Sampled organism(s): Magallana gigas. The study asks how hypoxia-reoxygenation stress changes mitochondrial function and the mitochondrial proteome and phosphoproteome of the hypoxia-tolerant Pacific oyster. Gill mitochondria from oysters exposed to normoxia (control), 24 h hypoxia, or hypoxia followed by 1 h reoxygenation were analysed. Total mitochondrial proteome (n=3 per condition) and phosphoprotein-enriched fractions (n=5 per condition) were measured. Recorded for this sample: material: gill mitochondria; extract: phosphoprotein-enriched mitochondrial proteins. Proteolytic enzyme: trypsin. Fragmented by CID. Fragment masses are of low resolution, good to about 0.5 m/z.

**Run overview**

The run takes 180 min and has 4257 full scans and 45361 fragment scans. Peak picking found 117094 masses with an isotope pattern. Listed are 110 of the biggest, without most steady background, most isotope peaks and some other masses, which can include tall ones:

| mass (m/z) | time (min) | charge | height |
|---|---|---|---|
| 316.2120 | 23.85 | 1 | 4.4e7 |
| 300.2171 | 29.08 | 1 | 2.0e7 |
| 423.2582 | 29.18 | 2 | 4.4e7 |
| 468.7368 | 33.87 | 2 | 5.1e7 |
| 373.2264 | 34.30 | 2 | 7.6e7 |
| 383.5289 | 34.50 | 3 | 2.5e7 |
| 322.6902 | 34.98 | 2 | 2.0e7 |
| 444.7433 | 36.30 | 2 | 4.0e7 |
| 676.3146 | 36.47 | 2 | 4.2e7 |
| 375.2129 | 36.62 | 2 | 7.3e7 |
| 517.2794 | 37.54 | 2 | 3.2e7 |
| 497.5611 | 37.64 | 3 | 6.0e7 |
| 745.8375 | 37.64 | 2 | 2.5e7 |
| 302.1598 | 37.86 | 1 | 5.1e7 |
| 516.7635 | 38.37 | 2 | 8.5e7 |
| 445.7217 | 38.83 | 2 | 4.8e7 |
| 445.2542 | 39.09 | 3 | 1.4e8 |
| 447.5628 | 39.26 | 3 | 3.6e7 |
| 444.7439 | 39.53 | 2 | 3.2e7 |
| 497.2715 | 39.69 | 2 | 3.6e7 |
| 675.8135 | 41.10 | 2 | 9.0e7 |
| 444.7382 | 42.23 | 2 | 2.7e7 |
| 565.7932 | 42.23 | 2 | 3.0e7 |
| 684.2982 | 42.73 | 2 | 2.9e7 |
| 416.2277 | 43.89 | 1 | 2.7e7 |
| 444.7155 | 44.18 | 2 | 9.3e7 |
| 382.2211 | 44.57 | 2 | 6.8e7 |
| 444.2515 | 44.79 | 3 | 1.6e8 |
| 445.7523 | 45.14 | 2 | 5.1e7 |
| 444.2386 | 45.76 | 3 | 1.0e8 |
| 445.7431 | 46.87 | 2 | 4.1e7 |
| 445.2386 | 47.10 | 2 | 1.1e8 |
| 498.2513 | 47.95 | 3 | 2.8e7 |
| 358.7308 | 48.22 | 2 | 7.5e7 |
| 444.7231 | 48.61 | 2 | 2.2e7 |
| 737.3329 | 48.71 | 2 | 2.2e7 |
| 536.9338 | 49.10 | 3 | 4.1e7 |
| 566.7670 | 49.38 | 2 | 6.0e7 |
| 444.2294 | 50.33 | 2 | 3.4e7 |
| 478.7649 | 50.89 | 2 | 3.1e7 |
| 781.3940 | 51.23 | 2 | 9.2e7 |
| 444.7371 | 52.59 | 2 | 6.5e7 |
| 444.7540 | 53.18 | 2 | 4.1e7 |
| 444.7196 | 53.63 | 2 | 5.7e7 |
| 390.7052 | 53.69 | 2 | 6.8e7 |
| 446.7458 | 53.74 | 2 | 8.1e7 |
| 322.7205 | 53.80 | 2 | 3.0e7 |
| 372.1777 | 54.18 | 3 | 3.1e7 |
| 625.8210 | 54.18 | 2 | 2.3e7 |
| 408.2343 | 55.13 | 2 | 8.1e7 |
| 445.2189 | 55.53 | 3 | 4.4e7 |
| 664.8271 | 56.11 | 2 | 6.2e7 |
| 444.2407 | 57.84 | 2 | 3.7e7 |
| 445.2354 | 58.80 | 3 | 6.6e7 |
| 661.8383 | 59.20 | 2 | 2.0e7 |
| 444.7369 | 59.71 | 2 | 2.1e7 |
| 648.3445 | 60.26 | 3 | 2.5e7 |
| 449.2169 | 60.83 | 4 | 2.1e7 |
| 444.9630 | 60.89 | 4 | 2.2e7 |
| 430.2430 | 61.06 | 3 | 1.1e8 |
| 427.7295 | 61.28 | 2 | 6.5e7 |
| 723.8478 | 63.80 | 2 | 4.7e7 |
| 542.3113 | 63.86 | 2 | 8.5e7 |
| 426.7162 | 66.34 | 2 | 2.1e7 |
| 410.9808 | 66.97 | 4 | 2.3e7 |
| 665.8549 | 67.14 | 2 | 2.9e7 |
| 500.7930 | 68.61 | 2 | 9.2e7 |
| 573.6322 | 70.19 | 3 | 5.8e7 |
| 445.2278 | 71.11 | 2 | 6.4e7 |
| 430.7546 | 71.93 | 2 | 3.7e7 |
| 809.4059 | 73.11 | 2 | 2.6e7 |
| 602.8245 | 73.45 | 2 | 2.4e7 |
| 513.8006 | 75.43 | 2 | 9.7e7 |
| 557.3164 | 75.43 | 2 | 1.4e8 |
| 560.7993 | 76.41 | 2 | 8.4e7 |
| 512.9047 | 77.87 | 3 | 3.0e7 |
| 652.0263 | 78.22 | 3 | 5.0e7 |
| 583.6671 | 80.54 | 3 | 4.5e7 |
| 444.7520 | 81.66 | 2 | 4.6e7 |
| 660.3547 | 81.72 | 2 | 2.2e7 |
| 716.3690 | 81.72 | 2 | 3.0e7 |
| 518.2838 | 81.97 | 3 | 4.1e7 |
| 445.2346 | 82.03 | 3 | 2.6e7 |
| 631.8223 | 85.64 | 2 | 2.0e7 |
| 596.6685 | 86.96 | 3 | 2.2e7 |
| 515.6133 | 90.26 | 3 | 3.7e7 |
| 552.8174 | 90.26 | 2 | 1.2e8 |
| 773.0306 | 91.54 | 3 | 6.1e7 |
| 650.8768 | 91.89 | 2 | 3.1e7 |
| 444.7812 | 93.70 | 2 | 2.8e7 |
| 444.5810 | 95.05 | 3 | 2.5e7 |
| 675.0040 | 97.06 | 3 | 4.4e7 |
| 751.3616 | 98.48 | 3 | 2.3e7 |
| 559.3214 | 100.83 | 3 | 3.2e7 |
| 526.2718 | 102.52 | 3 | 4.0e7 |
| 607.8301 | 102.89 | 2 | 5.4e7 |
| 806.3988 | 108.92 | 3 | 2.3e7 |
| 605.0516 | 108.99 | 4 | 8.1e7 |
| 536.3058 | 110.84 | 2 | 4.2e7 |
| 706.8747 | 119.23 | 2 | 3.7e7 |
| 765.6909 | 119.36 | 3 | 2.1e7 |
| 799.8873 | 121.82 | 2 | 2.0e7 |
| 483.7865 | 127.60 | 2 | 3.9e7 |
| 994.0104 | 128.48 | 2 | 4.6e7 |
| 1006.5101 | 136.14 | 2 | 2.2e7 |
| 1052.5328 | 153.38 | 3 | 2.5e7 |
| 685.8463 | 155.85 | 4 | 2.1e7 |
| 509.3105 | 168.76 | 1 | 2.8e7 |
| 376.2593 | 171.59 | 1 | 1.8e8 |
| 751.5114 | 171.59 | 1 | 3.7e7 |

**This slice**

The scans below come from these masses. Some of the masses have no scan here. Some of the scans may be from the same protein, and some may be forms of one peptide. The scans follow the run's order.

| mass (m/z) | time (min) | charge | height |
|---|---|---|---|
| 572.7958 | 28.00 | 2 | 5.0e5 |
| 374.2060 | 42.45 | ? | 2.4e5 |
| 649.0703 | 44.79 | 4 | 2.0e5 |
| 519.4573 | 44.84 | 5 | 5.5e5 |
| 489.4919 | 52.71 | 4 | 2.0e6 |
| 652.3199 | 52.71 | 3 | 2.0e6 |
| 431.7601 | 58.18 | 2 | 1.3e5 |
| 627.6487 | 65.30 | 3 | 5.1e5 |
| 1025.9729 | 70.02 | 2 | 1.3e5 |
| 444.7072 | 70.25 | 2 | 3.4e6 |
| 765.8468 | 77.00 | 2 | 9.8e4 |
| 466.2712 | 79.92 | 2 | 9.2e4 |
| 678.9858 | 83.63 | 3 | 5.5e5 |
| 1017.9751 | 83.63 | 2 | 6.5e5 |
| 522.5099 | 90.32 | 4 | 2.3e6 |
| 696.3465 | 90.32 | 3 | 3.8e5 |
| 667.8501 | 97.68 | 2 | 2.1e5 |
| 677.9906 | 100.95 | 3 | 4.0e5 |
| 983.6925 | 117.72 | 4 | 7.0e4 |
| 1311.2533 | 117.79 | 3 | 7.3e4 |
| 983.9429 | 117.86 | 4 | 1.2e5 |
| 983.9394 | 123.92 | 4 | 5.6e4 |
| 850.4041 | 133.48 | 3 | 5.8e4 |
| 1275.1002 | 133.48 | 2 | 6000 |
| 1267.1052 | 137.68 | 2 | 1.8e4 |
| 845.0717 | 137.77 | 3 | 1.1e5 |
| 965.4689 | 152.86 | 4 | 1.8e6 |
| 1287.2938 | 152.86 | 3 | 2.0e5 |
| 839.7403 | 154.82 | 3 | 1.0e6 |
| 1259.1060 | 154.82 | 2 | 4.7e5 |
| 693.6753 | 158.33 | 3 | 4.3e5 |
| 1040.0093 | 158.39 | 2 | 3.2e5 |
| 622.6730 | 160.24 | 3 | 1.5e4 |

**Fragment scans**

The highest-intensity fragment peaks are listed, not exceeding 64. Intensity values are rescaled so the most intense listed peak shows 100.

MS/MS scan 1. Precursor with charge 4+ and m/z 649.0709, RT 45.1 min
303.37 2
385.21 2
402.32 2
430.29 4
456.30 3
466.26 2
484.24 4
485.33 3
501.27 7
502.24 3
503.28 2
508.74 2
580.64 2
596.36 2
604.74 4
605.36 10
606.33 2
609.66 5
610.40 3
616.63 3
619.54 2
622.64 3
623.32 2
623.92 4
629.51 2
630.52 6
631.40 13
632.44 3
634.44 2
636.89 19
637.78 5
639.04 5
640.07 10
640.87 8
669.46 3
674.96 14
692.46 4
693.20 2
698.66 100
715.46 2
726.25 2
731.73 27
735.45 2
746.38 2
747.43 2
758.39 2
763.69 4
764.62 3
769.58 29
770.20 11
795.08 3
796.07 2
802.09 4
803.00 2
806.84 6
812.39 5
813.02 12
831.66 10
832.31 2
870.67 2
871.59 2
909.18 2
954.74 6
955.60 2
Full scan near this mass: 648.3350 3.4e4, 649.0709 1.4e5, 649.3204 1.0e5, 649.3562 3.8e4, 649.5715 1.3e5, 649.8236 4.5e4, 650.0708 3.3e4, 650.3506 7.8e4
Peak identities: 698.66 is y19^3 | 769.58 is y21^3 | 731.73 is b14^2 or y20^3 | 636.89 is y17^3 | 674.96 is y18^3 | 831.66 is y23^3 | 501.27 is b5 | 484.24 is b5-17 | 802.09 is y14^2 | 502.24 is b5 isotope
Top candidate: TGENVANPAHTEKLDQAANEAEKR
Probability: 0.99
Also possible: none found

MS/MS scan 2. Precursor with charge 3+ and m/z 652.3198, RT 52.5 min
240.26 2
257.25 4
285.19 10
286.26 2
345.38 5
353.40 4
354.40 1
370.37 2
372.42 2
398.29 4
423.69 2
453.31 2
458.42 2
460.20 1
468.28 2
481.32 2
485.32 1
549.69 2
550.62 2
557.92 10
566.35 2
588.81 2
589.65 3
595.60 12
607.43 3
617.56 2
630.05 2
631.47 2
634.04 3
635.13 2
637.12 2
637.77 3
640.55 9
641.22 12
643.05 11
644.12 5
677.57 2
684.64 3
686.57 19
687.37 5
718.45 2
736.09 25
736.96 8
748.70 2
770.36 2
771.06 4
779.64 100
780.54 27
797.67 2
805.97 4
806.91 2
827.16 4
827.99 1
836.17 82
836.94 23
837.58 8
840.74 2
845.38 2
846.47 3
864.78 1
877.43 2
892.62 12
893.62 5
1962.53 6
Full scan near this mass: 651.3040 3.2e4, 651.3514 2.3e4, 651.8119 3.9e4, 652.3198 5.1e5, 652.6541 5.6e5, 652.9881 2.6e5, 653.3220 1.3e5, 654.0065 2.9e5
Peak identities: 779.64 is y14^2 | 836.17 is y15^2 | 736.09 is y13^2 | 686.57 is y12^2 | 892.62 is y16^2 | 595.60 is y16^3 | 643.05 is y11^2 | 557.92 is y15^3 | 285.19 is b3 | 345.38 is y3 | 827.16 is y15-18^2 | 257.25 is a3 | 398.29 is b4 | 805.97 is b15^2 | 607.43 is y10^2 | 846.47 is y7 | 770.36 is y14-18^2 | 566.35 is b6-18 | 748.70 is b14^2 | 423.69 is y7^2 | 481.32 is y8^2 | 485.32 is b5
Top candidate: GNIISVSADHDKEEDGIR
Probability: 0.99
Also possible: none found

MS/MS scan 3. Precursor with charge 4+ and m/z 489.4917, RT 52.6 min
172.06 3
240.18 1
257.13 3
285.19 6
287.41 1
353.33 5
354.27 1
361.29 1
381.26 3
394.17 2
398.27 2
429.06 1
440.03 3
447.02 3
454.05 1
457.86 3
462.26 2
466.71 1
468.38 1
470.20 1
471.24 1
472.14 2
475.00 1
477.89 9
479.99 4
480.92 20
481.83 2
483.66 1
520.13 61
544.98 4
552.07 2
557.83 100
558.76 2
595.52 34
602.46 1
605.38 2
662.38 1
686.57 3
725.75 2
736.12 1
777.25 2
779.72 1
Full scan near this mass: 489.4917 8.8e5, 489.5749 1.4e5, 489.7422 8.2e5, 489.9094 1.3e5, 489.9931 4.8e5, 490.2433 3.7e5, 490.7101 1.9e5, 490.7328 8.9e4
Same neutral mass as scan 2, at another charge and at about the same time. Shared peaks include that scan's b3, b4, y8^2, y12^2, y15^3 and y16^3.
Peak identities: 557.83 is y15^3 | 520.13 is y14^3 | 595.52 is y16^3 | 480.92 is y8^2 | 285.19 is b3 | 381.26 is b4-17 | 686.57 is y12^2 | 172.06 is b2 | 257.13 is a3 | 398.27 is b4
Top candidate: GNIISVSADHDKEEDGIR
Probability: 0.90
Also possible: none found

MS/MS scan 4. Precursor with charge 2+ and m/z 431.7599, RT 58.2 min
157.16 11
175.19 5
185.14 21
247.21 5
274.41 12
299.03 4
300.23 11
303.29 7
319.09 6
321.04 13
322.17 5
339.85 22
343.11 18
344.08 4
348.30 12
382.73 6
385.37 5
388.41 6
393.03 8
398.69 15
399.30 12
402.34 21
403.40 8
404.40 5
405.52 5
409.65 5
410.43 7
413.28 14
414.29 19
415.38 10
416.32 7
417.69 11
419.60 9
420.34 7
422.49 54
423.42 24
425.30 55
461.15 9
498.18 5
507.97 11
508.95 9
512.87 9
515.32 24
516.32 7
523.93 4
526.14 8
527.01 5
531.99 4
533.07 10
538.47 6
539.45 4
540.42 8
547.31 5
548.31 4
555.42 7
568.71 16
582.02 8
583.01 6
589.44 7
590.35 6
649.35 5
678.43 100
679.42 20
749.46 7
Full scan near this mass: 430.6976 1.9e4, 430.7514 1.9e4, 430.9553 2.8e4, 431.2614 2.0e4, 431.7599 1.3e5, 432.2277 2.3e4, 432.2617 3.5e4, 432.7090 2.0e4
Peak identities: 678.43 is y5 | 422.49 is parent-18^2 | 515.32 is y4 | 339.85 is y5^2 | 402.34 is y3 | 185.14 is b2 | 679.42 is y5 isotope | 348.30 is b3 | 274.41 is y2 | 157.16 is a2 or y1-18 | 461.15 is b4 | 403.40 is y3 isotope | 749.46 is y6 | 589.44 is b5 | 516.32 is y4 isotope | 175.19 is y1
Top candidate: LAYLQVR
Probability: 0.99
Also possible: none found

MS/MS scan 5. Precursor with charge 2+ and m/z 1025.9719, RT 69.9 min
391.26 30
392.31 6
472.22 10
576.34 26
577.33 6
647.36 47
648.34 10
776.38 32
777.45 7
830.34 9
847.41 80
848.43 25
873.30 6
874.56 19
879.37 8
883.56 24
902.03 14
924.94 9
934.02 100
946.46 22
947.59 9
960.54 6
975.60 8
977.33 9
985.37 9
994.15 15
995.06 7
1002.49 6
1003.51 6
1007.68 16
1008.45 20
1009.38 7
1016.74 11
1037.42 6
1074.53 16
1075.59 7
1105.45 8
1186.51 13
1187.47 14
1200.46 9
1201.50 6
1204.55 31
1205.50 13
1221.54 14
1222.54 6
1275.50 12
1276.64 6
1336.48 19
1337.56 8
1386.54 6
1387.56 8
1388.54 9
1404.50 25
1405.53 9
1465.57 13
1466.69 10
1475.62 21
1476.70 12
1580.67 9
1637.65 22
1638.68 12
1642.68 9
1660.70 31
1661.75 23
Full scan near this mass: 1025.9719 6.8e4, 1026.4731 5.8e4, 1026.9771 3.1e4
Peak identities: 934.02 is y17^2 | 847.41 is y8 | 647.36 is y6 | 776.38 is y7 | 1660.70 is b16 | 1204.55 is b11 | 391.26 is y3 | 576.34 is y5 | 1404.50 is b13 | 848.43 is y8 isotope | 883.56 is y16^2 | 1661.75 is b16 isotope | 1637.65 is y15 | 946.46 is y9 | 1475.62 is b14 | 1336.48 is y12 | 874.56 is y16-18^2 | 1074.53 is y10 | 1187.47 is b11-17 | 1221.54 is y11 | 1465.57 is y13 | 1186.51 is b11-18 | 1205.50 is b11 isotope | 1275.50 is b12 | 1638.68 is y15 isotope | 1476.70 is b14 isotope | 1466.69 is y13 isotope | 648.34 is y6 isotope | 947.59 is y9 isotope | 1580.67 is y14 | 977.33 is b9 | 1642.68 is b16-18 | 1405.53 is b13 isotope | 830.34 is b8 | 924.94 is y17-18^2 | 1337.56 is y12 isotope | 1387.56 is b13-17 | 1105.45 is b10 | 777.45 is y7 isotope | 1075.59 is y10 isotope | 392.31 is y3 isotope | 1386.54 is b13-18 | 577.33 is y5 isotope | 1222.54 is y11 isotope | 1276.64 is b12 isotope
Top candidate: AITQGDEDM[+15.9949]QVAEAGQPFK
Probability: 0.99
Also possible: none found

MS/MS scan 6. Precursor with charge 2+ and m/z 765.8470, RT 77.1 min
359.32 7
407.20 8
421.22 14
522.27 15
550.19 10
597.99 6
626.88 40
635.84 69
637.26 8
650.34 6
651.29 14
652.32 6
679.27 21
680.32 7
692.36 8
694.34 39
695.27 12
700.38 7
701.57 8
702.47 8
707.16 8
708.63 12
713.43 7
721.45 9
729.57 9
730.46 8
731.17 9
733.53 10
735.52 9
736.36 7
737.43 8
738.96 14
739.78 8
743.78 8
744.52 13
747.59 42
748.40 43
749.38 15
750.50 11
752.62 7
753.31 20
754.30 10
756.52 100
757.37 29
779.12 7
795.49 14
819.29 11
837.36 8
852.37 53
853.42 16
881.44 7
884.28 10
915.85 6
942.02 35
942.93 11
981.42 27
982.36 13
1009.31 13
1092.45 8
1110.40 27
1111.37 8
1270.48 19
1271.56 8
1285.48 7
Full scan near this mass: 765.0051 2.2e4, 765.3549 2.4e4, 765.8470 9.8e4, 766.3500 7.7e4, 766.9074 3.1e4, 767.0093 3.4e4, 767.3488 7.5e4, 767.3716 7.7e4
Peak identities: 756.52 is parent-18^2 | 635.84 is y11^2 | 852.37 is y8 | 626.88 is y11-18^2 | 694.34 is y6 | 981.42 is y9 | 1110.40 is y10 | 679.27 is b5 | 1270.48 is y11 | 853.42 is y8 isotope | 522.27 is y4 | 651.29 is a5 | 795.49 is y7 | 421.22 is b3 | 982.36 is y9 isotope | 1009.31 is b9 | 695.27 is y6 isotope | 819.29 is b7-18 | 550.19 is b4 | 1271.56 is y11 isotope | 637.26 is y5 | 837.36 is b7 | 1111.37 is y10 isotope | 692.36 is y12^2 | 1092.45 is y10-18 | 680.32 is b5 isotope | 359.32 is y3 | 1285.48 is b11
Top candidate: FLC[+57.0215]EEGTGDYIAR
Probability: 0.99
Also possible: none found

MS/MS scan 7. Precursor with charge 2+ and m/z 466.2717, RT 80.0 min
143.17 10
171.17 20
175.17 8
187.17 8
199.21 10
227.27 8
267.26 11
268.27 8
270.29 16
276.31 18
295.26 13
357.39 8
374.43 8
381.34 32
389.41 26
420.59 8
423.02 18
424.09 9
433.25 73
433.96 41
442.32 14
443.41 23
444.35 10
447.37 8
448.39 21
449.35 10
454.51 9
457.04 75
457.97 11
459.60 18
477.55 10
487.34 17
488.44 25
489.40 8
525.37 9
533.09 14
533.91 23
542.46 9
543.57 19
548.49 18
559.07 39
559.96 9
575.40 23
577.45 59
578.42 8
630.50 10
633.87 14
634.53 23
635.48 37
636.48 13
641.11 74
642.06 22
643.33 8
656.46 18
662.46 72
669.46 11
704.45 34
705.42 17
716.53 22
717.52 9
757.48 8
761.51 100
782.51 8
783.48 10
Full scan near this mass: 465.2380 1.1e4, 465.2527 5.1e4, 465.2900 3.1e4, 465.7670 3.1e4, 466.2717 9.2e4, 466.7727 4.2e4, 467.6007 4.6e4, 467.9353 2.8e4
Peak identities: 761.51 is y6 | 457.04 is parent-18^2 | 662.46 is y5 | 381.34 is y6^2 | 389.41 is y3 | 575.40 is y4 | 171.17 is b2 | 656.46 is b6 | 276.31 is y2 | 270.29 is b3 | 143.17 is a2 | 525.37 is b5-18 | 175.17 is y1 | 357.39 is b4 | 757.48 is b7
Top candidate: AVVSWLTR
Probability: 0.99
Also possible: none found

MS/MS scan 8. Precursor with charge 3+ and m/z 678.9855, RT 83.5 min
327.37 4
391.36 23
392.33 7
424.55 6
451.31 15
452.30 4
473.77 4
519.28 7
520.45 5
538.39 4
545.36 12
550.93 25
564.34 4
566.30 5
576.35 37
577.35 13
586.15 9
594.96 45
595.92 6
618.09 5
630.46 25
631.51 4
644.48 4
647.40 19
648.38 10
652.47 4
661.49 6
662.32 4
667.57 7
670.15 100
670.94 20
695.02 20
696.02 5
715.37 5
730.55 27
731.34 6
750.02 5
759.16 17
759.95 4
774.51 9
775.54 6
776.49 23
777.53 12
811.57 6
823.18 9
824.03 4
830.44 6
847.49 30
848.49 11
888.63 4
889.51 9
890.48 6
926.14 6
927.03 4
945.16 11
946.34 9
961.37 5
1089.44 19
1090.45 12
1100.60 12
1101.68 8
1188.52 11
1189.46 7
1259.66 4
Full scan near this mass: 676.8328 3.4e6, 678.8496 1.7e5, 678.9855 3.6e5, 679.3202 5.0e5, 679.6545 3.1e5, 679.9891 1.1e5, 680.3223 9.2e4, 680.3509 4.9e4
Against scan 5, the neutral mass is about 15.99 Da lighter. The peaks in common include scan 5's y3, y5, y6, y7 and y8. Moved by the same mass, divided by the ion's charge: scan 5's b9 to 961.37, b10 to 1089.44, b11 to 1188.52, b12 to 1259.66, y17^2 to 926.14.
Peak identities: 594.96 is b11^2 | 576.35 is y5 | 847.49 is y8 | 730.55 is b14^2 | 630.46 is b12^2 or y6-17 | 391.36 is y3 | 776.49 is y7 | 695.02 is b13^2 | 647.40 is y6 | 1089.44 is b10 | 759.16 is b15^2 | 577.35 is y5 isotope | 545.36 is b10^2 | 1090.45 is b10 isotope | 777.53 is y7 isotope | 1188.52 is b11 | 945.16 is b18^2 | 848.49 is y8 isotope | 648.38 is y6 isotope | 823.18 is b16^2 | 1189.46 is b11 isotope | 392.33 is y3 isotope | 519.28 is y4 | 926.14 is y17^2 | 811.57 is y15^2 | 961.37 is b9 | 715.37 is b7 | 1259.66 is b12 | 473.77 is y9^2
Top candidate: AITQGDEDMQVAEAGQPFK
Probability: 0.99
Also possible: none found

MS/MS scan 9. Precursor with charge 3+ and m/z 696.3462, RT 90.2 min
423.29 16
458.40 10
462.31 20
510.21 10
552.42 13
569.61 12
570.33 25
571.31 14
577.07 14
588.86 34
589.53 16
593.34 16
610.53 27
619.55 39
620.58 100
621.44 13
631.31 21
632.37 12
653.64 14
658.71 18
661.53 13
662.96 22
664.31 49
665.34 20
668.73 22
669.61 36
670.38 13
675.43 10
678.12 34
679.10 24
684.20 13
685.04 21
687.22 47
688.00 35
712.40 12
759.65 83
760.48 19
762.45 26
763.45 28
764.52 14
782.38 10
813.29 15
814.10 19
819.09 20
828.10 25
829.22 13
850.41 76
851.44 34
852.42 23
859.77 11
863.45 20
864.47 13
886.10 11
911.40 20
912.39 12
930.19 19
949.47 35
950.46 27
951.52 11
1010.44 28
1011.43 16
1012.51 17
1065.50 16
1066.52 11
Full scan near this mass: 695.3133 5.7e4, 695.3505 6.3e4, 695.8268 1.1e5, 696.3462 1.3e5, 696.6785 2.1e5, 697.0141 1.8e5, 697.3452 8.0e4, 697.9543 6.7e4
Peak identities: 620.58 is y17^3 | 759.65 is y14^2 | 850.41 is y8 | 664.31 is y6 | 619.55 is b11^2 | 949.47 is y9 | 851.44 is y8 isotope | 588.86 is y11^2 | 763.45 is y7 | 1010.44 is b9 | 950.46 is y9 isotope | 828.10 is y15^2 | 662.96 is b12^2 | 665.34 is y6 isotope | 462.31 is y4 | 911.40 is b8 | 930.19 is y17^2 | 1011.43 is b9 isotope | 764.52 is y7 isotope | 912.39 is b8 isotope | 712.40 is b13^2 | 782.38 is b7
Top candidate: LDGFHPDEVKVSVSDGMVR
Probability: 0.99
Also possible: none found

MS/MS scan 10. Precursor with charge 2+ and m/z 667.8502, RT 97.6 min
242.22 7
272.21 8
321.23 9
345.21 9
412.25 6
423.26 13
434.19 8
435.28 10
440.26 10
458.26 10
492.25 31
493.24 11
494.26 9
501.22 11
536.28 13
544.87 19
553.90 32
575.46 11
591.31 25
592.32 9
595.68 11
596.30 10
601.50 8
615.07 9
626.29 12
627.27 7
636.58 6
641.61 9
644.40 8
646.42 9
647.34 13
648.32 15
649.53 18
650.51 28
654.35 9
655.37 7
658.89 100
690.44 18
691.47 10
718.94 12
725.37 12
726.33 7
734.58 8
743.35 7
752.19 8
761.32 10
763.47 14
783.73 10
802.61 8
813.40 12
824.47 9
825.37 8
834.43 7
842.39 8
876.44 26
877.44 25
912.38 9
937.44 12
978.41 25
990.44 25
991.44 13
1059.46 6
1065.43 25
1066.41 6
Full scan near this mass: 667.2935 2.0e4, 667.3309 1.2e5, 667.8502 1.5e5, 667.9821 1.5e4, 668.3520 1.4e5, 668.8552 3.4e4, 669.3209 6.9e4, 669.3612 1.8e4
Peak identities: 658.89 is parent-18^2 | 553.90 is y9^2 | 978.41 is y8 | 763.47 is y6 | 647.34 is y5-17 | 423.26 is y3 | 536.28 is y4 | 458.26 is b4 | 440.26 is b4-18 | 654.35 is b6-17 | 912.38 is b8 | 601.50 is y10-18^2 | 1059.46 is b9
Top candidate: DLQTNVQLFEK
Probability: 0.99
Also possible: none found

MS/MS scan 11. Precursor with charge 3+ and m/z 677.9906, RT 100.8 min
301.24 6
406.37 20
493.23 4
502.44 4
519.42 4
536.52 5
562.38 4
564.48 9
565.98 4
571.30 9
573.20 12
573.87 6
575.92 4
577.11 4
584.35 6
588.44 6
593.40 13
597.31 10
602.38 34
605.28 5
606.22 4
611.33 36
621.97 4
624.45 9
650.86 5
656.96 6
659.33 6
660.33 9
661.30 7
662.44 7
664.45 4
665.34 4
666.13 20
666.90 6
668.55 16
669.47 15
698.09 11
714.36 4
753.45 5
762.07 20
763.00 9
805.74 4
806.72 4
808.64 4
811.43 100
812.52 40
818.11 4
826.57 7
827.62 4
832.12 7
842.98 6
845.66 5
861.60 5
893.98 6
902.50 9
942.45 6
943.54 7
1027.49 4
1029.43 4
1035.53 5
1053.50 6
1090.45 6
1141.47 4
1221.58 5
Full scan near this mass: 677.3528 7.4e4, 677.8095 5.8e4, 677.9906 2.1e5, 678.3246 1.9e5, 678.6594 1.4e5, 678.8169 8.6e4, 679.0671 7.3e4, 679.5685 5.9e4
Peak identities: 811.43 is y7 | 812.52 is y7 isotope | 611.33 is b11^2 | 602.38 is b11-18^2 | 406.37 is y7^2 | 902.50 is b8 | 943.54 is b17^2 | 1090.45 is b10 | 893.98 is b16^2 | 942.45 is y8 | 1221.58 is b11 | 714.36 is y6 | 502.44 is b9^2 | 565.98 is y10^2 | 1029.43 is y9
Top candidate: LKDDDSDITSMPSAYFVK
Probability: 0.90
Also possible: none found

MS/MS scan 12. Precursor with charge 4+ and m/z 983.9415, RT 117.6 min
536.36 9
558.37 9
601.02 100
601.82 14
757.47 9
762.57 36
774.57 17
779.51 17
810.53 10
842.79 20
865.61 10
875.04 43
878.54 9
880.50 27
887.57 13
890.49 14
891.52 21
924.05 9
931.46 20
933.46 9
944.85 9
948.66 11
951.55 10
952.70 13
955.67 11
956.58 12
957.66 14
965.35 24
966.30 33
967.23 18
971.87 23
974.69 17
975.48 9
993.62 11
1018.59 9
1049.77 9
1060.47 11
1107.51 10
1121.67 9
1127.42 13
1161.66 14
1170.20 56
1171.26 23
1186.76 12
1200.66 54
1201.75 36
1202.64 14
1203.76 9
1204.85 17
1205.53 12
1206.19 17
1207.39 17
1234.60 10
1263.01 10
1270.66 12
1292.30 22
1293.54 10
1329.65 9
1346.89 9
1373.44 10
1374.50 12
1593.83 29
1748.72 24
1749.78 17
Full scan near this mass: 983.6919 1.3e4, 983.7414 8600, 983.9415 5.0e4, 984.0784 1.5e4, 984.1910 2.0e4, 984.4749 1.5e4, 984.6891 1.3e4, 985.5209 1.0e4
Peak identities: 1170.20 is y21^2 | 762.57 is y14^2 | 1593.83 is b15 | 880.50 is y8 | 1292.30 is y23^2 | 842.79 is y15^2 | 779.51 is y7 | 774.57 is b7 | 887.57 is b8 | 1270.66 is y11 | 1186.76 is b12 | 956.58 is y17^2 | 993.62 is y9 | 1234.60 is y22^2 | 757.47 is b7-17 | 1121.67 is y20^2
Top candidate: QQLAEGFLGNGAYDEPSNENNC[+57.0215]PGVNYLTSQC[+57.0215]SVAK at M+1
Probability: 0.70
Also possible: QQLAEGFLGN[+0.9840]GAYDEPSNENNC[+57.0215]PGVNYLTSQC[+57.0215]SVAK [0.05]

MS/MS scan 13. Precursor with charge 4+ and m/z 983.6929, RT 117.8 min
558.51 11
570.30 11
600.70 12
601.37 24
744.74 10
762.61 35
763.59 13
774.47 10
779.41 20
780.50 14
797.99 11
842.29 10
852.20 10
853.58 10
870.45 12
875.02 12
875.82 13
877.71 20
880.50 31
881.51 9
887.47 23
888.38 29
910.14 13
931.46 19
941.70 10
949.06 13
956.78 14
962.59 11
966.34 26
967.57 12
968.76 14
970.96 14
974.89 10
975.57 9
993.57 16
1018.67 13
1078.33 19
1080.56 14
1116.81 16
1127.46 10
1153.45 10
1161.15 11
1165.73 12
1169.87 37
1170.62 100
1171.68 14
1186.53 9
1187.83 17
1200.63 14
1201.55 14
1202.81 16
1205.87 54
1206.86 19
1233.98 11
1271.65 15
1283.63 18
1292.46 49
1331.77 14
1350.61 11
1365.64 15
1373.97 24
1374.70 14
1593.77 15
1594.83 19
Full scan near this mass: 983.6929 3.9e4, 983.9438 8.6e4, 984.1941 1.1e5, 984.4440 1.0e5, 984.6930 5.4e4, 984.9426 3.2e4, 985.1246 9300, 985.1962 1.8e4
Peak identities: 1292.46 is y23^2 | 1169.87 is y21^2 | 762.61 is y14^2 | 880.50 is y8 | 1373.97 is y24^2 | 887.47 is b8 | 779.41 is y7 | 1078.33 is y19^2 | 993.57 is y9 | 1593.77 is b15 | 1331.77 is b25^2 or b13-18 | 870.45 is b8-17 | 570.30 is b5 | 774.47 is b7 | 881.51 is y8 isotope | 1186.53 is b12 | 975.57 is y9-18
Top candidate: QQLAEGFLGNGAYDEPSNENNC[+57.0215]PGVNYLTSQC[+57.0215]SVAK
Probability: 0.90
Also possible: none found

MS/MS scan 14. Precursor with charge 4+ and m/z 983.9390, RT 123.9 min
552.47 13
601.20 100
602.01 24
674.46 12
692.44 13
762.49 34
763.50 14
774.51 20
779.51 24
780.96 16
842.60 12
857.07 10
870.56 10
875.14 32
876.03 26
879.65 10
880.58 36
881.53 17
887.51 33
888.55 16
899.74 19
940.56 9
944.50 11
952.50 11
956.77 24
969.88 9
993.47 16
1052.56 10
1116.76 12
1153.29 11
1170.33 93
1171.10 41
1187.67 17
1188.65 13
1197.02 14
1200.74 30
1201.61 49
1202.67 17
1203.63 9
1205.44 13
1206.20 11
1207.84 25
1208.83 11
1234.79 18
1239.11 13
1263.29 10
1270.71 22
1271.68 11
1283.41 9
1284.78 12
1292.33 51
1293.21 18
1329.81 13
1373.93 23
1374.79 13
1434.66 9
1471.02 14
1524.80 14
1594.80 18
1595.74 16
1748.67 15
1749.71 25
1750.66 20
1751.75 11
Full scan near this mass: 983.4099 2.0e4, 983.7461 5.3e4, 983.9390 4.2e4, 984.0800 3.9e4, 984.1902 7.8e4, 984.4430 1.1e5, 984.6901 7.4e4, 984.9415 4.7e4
Compared with scan 13, this peptide measures about 0.98 Da heavier. Recurring here: that scan's b8, y7, y8, y9, y14^2, y21^2, y23^2 and y24^2.
Peak identities: 1170.33 is y21^2 | 1292.33 is y23^2 | 880.58 is y8 | 762.49 is y14^2 | 887.51 is b8 | 956.77 is y17^2 | 779.51 is y7 | 1373.93 is y24^2 | 1270.71 is y11 | 774.51 is b7 | 899.74 is y16^2 | 1234.79 is y22^2 | 1594.80 is b15 | 1187.67 is b12 | 881.53 is y8 isotope | 1595.74 is b15 isotope | 888.55 is b8 isotope | 993.47 is y9 | 1471.02 is b27^2 | 1188.65 is b12 isotope | 692.44 is y6 | 1205.44 is b22^2 | 674.46 is y6-18 | 1116.76 is b21-18^2 or b11 | 842.60 is y15^2 | 1271.68 is y11 isotope | 944.50 is b9 | 870.56 is b8-17
Top candidate: QQLAEGFLGN[+0.9840]GAYDEPSNENNC[+57.0215]PGVNYLTSQC[+57.0215]SVAK
Probability: 0.65
Also possible: none found

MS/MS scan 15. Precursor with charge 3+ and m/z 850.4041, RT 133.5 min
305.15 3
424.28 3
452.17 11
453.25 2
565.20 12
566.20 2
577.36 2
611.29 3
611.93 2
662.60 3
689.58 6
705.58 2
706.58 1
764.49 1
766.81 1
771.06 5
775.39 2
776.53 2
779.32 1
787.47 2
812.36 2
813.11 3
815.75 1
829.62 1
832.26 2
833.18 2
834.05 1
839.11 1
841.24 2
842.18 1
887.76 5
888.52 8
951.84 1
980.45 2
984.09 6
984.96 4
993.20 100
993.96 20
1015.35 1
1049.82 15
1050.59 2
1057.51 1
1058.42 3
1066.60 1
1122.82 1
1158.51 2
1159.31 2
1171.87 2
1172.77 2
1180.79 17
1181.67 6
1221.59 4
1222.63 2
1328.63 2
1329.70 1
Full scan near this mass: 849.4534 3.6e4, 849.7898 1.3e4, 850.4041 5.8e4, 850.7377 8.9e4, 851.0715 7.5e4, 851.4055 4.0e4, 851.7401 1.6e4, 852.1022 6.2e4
Peak identities: 993.20 is y17^2 | 1180.79 is y20^2 | 1049.82 is y18^2 | 565.20 is b4 | 452.17 is b3 | 689.58 is y12^2 | 984.09 is y17-18^2 | 771.06 is y13^2 | 1221.59 is y11 | 424.28 is a3 | 611.29 is y11^2 | 566.20 is b4 isotope | 1172.77 is b9 | 775.39 is b6 | 1222.63 is y11 isotope | 453.25 is b3 isotope
Top candidate: [+42.0106]-M[+15.9949]DFLPISFYRPGYQAQGTPM[+15.9949]R
Probability: 0.99
Also possible: none found

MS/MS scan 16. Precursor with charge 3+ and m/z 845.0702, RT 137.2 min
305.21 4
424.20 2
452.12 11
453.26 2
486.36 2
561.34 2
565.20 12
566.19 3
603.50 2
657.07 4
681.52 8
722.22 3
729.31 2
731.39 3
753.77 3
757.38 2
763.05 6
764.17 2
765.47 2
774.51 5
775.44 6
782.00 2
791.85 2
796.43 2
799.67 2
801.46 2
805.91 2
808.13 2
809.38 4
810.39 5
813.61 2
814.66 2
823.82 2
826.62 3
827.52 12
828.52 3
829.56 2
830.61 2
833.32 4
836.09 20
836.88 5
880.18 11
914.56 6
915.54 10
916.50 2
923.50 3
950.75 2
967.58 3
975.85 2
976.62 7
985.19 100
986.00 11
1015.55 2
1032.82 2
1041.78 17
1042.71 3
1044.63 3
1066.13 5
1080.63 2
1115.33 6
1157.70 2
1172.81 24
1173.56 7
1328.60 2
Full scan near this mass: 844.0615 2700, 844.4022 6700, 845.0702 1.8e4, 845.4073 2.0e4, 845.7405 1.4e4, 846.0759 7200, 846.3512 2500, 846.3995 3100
Compared with scan 15, the neutral mass is about 16.00 Da lighter. Shared peaks include scan 15's b3, b4 and b6. Moved by the same mass, divided by the ion's charge: that scan's y11^2 to 603.50, y12^2 to 681.52, y13^2 to 763.05, y17^2 to 985.19, y18^2 to 1041.78.
Peak identities: 985.19 is y17^2 | 1172.81 is y20^2 | 1041.78 is y18^2 | 565.20 is b4 | 827.52 is y14-18^2 | 452.12 is b3 | 880.18 is y15^2 | 681.52 is y12^2 | 763.05 is y13^2 | 775.44 is b6 | 1066.13 is b18^2 | 305.21 is b2 | 566.19 is b4 isotope | 603.50 is y11^2 | 486.36 is y4-18 | 1015.55 is b17^2 | 757.38 is b6-18 | 561.34 is y5 | 1328.60 is b10 | 453.26 is b3 isotope
Top candidate: [+42.0106]-M[+15.9949]DFLPISFYRPGYQAQGTPMR
Probability: 0.98
Also possible: none found

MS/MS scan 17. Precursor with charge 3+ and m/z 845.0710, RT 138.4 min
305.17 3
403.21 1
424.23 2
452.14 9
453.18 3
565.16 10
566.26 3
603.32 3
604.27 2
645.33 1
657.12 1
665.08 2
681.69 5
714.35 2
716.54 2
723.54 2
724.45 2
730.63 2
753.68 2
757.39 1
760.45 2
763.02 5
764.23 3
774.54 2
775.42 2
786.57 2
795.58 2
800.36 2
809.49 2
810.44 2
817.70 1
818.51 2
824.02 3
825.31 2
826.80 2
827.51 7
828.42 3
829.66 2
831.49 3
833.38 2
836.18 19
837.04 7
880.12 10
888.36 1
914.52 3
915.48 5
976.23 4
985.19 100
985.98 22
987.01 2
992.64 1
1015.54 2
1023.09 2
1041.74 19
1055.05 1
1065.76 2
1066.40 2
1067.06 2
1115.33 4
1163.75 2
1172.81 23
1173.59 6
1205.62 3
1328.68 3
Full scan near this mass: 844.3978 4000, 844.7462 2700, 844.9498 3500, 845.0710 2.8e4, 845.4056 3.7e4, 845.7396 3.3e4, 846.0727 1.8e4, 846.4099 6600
The same precursor as scan 16. Shared peaks include scan 16's b10, b17^2, y11^2, y13^2, y15^2, y17^2, y18^2 and y20^2.
Peak identities: 985.19 is y17^2 | 1172.81 is y20^2 | 1041.74 is y18^2 | 836.18 is y14^2 | 565.16 is b4 | 880.12 is y15^2 | 452.14 is b3 | 827.51 is y14-18^2 | 763.02 is y13^2 | 1115.33 is y19^2 | 305.17 is b2 | 566.26 is b4 isotope | 1205.62 is y11 | 603.32 is y11^2 | 1328.68 is b10 | 453.18 is b3 isotope | 424.23 is a3 | 760.45 is y7 | 775.42 is b6 | 1015.54 is b17^2
Top candidate: [+42.0106]-M[+15.9949]DFLPISFYRPGYQAQGTPMR
Probability: 0.99
Also possible: none found

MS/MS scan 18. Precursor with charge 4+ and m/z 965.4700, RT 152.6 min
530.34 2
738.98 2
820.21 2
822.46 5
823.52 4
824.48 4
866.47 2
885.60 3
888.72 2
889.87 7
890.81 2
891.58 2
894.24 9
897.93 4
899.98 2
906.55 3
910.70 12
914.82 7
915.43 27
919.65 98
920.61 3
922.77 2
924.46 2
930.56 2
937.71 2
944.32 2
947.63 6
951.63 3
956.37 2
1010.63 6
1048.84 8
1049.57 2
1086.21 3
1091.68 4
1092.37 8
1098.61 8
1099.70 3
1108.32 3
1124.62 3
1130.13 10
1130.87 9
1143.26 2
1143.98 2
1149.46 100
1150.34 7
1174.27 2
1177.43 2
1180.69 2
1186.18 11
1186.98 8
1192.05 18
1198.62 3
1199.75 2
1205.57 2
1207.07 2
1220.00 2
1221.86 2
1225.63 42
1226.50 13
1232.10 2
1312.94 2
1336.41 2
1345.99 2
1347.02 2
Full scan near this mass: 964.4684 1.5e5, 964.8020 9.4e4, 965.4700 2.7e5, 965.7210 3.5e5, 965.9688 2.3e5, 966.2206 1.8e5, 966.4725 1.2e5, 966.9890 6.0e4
Peak identities: 1225.63 is y33^3 | 1192.05 is y32^3 or y21-17^2 | 1130.13 is y30^3 | 1048.84 is y28^3 | 822.46 is y7 | 951.63 is y8 | 944.32 is b9-17
Top candidate: AITQGDEDMQVAEAGQPFKESLDLSVFEPDHINVK at M+1
Probability: 0.60
Also possible: none found

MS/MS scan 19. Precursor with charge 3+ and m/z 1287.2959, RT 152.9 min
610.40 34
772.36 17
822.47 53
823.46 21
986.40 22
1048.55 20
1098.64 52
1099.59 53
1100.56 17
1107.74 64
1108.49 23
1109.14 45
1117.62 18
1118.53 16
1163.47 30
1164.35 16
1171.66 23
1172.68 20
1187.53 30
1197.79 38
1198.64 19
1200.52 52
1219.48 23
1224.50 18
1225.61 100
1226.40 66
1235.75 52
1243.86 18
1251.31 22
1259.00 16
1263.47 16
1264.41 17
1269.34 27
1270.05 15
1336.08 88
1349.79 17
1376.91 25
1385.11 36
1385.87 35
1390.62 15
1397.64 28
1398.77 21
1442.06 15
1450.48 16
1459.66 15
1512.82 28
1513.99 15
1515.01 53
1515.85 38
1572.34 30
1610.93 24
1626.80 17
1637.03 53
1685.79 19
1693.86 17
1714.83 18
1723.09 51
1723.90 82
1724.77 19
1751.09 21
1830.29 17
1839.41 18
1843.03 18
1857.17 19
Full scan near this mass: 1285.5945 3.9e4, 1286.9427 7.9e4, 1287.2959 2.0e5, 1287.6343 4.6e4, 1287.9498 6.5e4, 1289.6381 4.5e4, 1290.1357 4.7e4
Peak identities: 1225.61 is y33^3 | 1336.08 is y24^2 | 1107.74 is y19^2 | 1515.01 is y27^2 | 822.47 is y7 | 1637.03 is y29^2 | 1200.52 is y21^2 | 1235.75 is y22^2 | 1098.64 is y9 | 1723.09 is y31^2 | 1197.79 is y10 | 1385.11 is y25^2 | 610.40 is y5 | 1572.34 is y28^2 | 1512.82 is y13 | 1397.64 is y12 | 1171.66 is y20^2 | 823.46 is y7 isotope | 1398.77 is y12 isotope | 1048.55 is y28^3 | 1198.64 is y10 isotope | 1626.80 is b16-18 | 1513.99 is y13 isotope | 1459.66 is b14
Top candidate: AITQGDEDMQVAEAGQPFKESLDLSVFEPDHINVK at M+2
Probability: 0.98
Also possible: none found

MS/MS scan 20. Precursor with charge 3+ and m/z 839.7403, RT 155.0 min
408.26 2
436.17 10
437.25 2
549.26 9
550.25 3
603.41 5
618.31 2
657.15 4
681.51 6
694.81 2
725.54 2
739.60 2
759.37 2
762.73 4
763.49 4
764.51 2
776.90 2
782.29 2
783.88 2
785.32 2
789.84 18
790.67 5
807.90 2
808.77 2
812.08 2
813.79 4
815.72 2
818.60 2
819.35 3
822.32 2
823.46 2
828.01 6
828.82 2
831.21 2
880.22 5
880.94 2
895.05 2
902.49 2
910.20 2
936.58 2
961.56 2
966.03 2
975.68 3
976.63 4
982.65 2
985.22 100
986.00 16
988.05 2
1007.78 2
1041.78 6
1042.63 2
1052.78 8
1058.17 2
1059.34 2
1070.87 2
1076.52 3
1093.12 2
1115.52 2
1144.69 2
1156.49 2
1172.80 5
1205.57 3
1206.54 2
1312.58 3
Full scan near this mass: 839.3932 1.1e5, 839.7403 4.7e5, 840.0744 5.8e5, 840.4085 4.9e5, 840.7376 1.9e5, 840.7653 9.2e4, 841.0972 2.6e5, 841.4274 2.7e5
Against scan 16, this peptide measures about 15.99 Da lighter. Recurring here: scan 16's y11^2, y12^2, y17^2 and y18^2. Shifted by that mass, divided by the ion's charge: that scan's b3 to 436.17, b4 to 549.26, b10 to 1312.58, b18^2 to 1058.17.
Peak identities: 985.22 is y17^2 | 436.17 is b3 | 549.26 is b4 | 681.51 is y12^2 | 1041.78 is y18^2 | 603.41 is y11^2 | 1312.58 is b10 | 1205.57 is y11 | 550.25 is b4 isotope | 1058.17 is b18^2 | 408.26 is a3 | 437.25 is b3 isotope | 1206.54 is y11 isotope
Top candidate: [+42.0106]-MDFLPISFYRPGYQAQGTPMR
Probability: 0.99
Also possible: none found

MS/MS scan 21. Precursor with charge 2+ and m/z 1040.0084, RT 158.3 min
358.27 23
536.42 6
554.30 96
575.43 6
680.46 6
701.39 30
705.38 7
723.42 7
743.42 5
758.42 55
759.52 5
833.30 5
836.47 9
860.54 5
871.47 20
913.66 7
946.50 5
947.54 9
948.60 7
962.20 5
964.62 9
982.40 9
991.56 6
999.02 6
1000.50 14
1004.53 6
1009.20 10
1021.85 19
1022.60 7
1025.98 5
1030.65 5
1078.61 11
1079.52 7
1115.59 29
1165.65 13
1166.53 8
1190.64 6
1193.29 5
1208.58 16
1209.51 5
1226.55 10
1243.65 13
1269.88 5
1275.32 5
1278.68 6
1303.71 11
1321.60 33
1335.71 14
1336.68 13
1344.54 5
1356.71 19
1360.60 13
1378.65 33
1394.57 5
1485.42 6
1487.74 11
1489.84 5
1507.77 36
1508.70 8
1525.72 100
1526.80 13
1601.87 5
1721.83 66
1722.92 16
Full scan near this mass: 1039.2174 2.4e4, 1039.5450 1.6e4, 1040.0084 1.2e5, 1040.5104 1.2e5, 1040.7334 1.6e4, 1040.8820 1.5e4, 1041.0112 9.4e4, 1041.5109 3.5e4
Peak identities: 1525.72 is b13 | 554.30 is y5 | 1721.83 is b15 | 758.42 is y7 | 1507.77 is b13-18 | 1378.65 is b12 | 1321.60 is b11 | 701.39 is y6 | 1115.59 is y10 | 358.27 is y3 | 871.47 is y8 | 1356.71 is y12 | 1208.58 is b10 | 1722.92 is b15 isotope | 1000.50 is y9 | 1243.65 is y11 | 1526.80 is b13 isotope | 1360.60 is b12-18 | 1487.74 is y13 | 1303.71 is b11-18 | 1226.55 is y11-17 | 982.40 is y17^2 or y9-18 | 964.62 is b8 | 947.54 is b8-17 | 836.47 is b7 | 723.42 is b6 | 1079.52 is b9 | 705.38 is b6-18 | 536.42 is y5-18 | 1190.64 is b10-18 | 946.50 is b8-18 | 860.54 is y15-18^2 | 1209.51 is b10 isotope | 759.52 is y7 isotope
Top candidate: DLLSYMLQDELGFPVTTH
Probability: 0.99
Also possible: none found

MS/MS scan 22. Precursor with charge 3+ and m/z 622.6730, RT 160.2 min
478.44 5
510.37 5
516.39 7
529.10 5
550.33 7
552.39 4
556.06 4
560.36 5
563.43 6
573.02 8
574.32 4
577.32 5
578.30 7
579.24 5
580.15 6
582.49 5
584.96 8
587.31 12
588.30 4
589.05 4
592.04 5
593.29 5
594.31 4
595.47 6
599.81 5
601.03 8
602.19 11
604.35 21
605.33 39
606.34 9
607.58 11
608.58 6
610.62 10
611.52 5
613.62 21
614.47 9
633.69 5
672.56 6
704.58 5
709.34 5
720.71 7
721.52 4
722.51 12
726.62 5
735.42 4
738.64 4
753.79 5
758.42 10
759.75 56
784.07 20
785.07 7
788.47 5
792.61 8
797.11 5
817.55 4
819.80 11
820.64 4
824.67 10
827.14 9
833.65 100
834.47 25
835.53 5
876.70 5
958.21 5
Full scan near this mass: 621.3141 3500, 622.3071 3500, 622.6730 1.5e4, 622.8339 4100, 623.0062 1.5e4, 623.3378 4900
Peak identities: 833.65 is y14^2 | 784.07 is y13^2 | 722.51 is y6 | 607.58 is y5 | 824.67 is y14-18^2 | 610.62 is y10-18^2 | 608.58 is y5 isotope
Top candidate: SIVDTLRDMLDFSILK
Probability: 0.99
Also possible: none found

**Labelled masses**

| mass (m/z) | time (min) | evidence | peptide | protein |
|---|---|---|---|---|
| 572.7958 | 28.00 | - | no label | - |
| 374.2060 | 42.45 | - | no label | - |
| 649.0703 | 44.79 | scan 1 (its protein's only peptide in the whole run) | TGENVANPAHTEKLDQAANEAEKR | Adenylate kinase isoenzyme 5 (A0A8W8KME6) (rests on one peptide) |
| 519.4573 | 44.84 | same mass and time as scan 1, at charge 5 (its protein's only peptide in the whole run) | TGENVANPAHTEKLDQAANEAEKR | Adenylate kinase isoenzyme 5 (A0A8W8KME6) (rests on one peptide) |
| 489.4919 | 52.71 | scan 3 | GNIISVSADHDKEEDGIR | a variant or close relative of Heat shock protein beta-1 (K1R1K6) |
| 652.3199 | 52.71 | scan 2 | GNIISVSADHDKEEDGIR | a variant or close relative of Heat shock protein beta-1 (K1R1K6) |
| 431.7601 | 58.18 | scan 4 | LAYLQVR | AAA+ ATPase domain-containing protein (A0A8W8KEP7) |
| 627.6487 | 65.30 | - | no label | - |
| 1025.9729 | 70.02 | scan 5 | AITQGDEDM[+15.9949]QVAEAGQPFK | Heat shock protein beta-1 (K1R1K6) |
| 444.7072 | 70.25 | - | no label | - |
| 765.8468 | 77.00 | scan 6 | FLC[+57.0215]EEGTGDYIAR | Protein OS-9 (A0A8W8ND70) |
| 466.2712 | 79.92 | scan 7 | AVVSWLTR | AAA+ ATPase domain-containing protein (A0A8W8KEP7) |
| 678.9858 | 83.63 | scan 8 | AITQGDEDMQVAEAGQPFK | Heat shock protein beta-1 (K1R1K6) |
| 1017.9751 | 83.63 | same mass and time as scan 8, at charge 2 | AITQGDEDMQVAEAGQPFK | Heat shock protein beta-1 (K1R1K6) |
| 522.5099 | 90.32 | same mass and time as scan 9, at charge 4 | LDGFHPDEVKVSVSDGMVR | Heat shock protein beta-1 (K1R1K6) |
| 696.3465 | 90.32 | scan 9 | LDGFHPDEVKVSVSDGMVR | Heat shock protein beta-1 (K1R1K6) |
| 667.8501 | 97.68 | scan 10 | DLQTNVQLFEK | AAA+ ATPase domain-containing protein (A0A8W8KEP7) |
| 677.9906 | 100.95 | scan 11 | LKDDDSDITSMPSAYFVK | Major facilitator superfamily (MFS) profile domain-containing protein (A0A8W8KVS0) |
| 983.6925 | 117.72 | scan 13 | QQLAEGFLGNGAYDEPSNENNC[+57.0215]PGVNYLTSQC[+57.0215]SVAK | Uncharacterized protein (K1R095) |
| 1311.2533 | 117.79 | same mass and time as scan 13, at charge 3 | QQLAEGFLGNGAYDEPSNENNC[+57.0215]PGVNYLTSQC[+57.0215]SVAK | Uncharacterized protein (K1R095) |
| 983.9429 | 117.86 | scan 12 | QQLAEGFLGNGAYDEPSNENNC[+57.0215]PGVNYLTSQC[+57.0215]SVAK at M+1 (uncertain) | Uncharacterized protein (K1R095), if the peptide is right |
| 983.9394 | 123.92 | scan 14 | QQLAEGFLGN[+0.9840]GAYDEPSNENNC[+57.0215]PGVNYLTSQC[+57.0215]SVAK (uncertain) | Uncharacterized protein (K1R095), if the peptide is right |
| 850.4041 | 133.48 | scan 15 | [+42.0106]-M[+15.9949]DFLPISFYRPGYQAQGTPM[+15.9949]R | Heat shock protein beta-1 (K1R1K6) |
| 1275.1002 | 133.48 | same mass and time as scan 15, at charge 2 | [+42.0106]-M[+15.9949]DFLPISFYRPGYQAQGTPM[+15.9949]R | Heat shock protein beta-1 (K1R1K6) |
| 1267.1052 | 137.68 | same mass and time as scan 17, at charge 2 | [+42.0106]-M[+15.9949]DFLPISFYRPGYQAQGTPMR | Heat shock protein beta-1 (K1R1K6) |
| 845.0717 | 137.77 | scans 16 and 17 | [+42.0106]-M[+15.9949]DFLPISFYRPGYQAQGTPMR | Heat shock protein beta-1 (K1R1K6) |
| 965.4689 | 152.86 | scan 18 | AITQGDEDMQVAEAGQPFKESLDLSVFEPDHINVK at M+1 (uncertain) | Heat shock protein beta-1 (K1R1K6), if the peptide is right |
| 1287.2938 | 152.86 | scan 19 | AITQGDEDMQVAEAGQPFKESLDLSVFEPDHINVK at M+2 | Heat shock protein beta-1 (K1R1K6) |
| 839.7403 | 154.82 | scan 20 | [+42.0106]-MDFLPISFYRPGYQAQGTPMR | Heat shock protein beta-1 (K1R1K6) |
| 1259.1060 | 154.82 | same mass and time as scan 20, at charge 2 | [+42.0106]-MDFLPISFYRPGYQAQGTPMR | Heat shock protein beta-1 (K1R1K6) |
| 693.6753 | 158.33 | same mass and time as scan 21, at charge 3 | DLLSYMLQDELGFPVTTH | Heat shock protein beta-1 (K1R1K6) |
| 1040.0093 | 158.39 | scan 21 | DLLSYMLQDELGFPVTTH | Heat shock protein beta-1 (K1R1K6) |
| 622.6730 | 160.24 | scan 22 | SIVDTLRDMLDFSILK | Major facilitator superfamily (MFS) profile domain-containing protein (A0A8W8KVS0) |

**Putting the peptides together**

- Scans 2, 3, 5, 8, 9, 15, 16, 17, 19, 20 and 21: 6 peptides of Heat shock protein beta-1 (CGI_10017582, K1R1K6, Magallana gigas) or of its close relatives. Scan 18 may belong here too.
- Scans 4, 7 and 10: 3 peptides of AAA+ ATPase domain-containing protein (A0A8W8KEP7, Magallana gigas). These scans cover residues 613-620, 649-659 and 691-697 of its 946 residues.
- Scans 11 and 22: 2 peptides of Major facilitator superfamily (MFS) profile domain-containing protein (A0A8W8KVS0, Magallana gigas). These scans cover residues 271-288 and 472-487 of its 700 residues.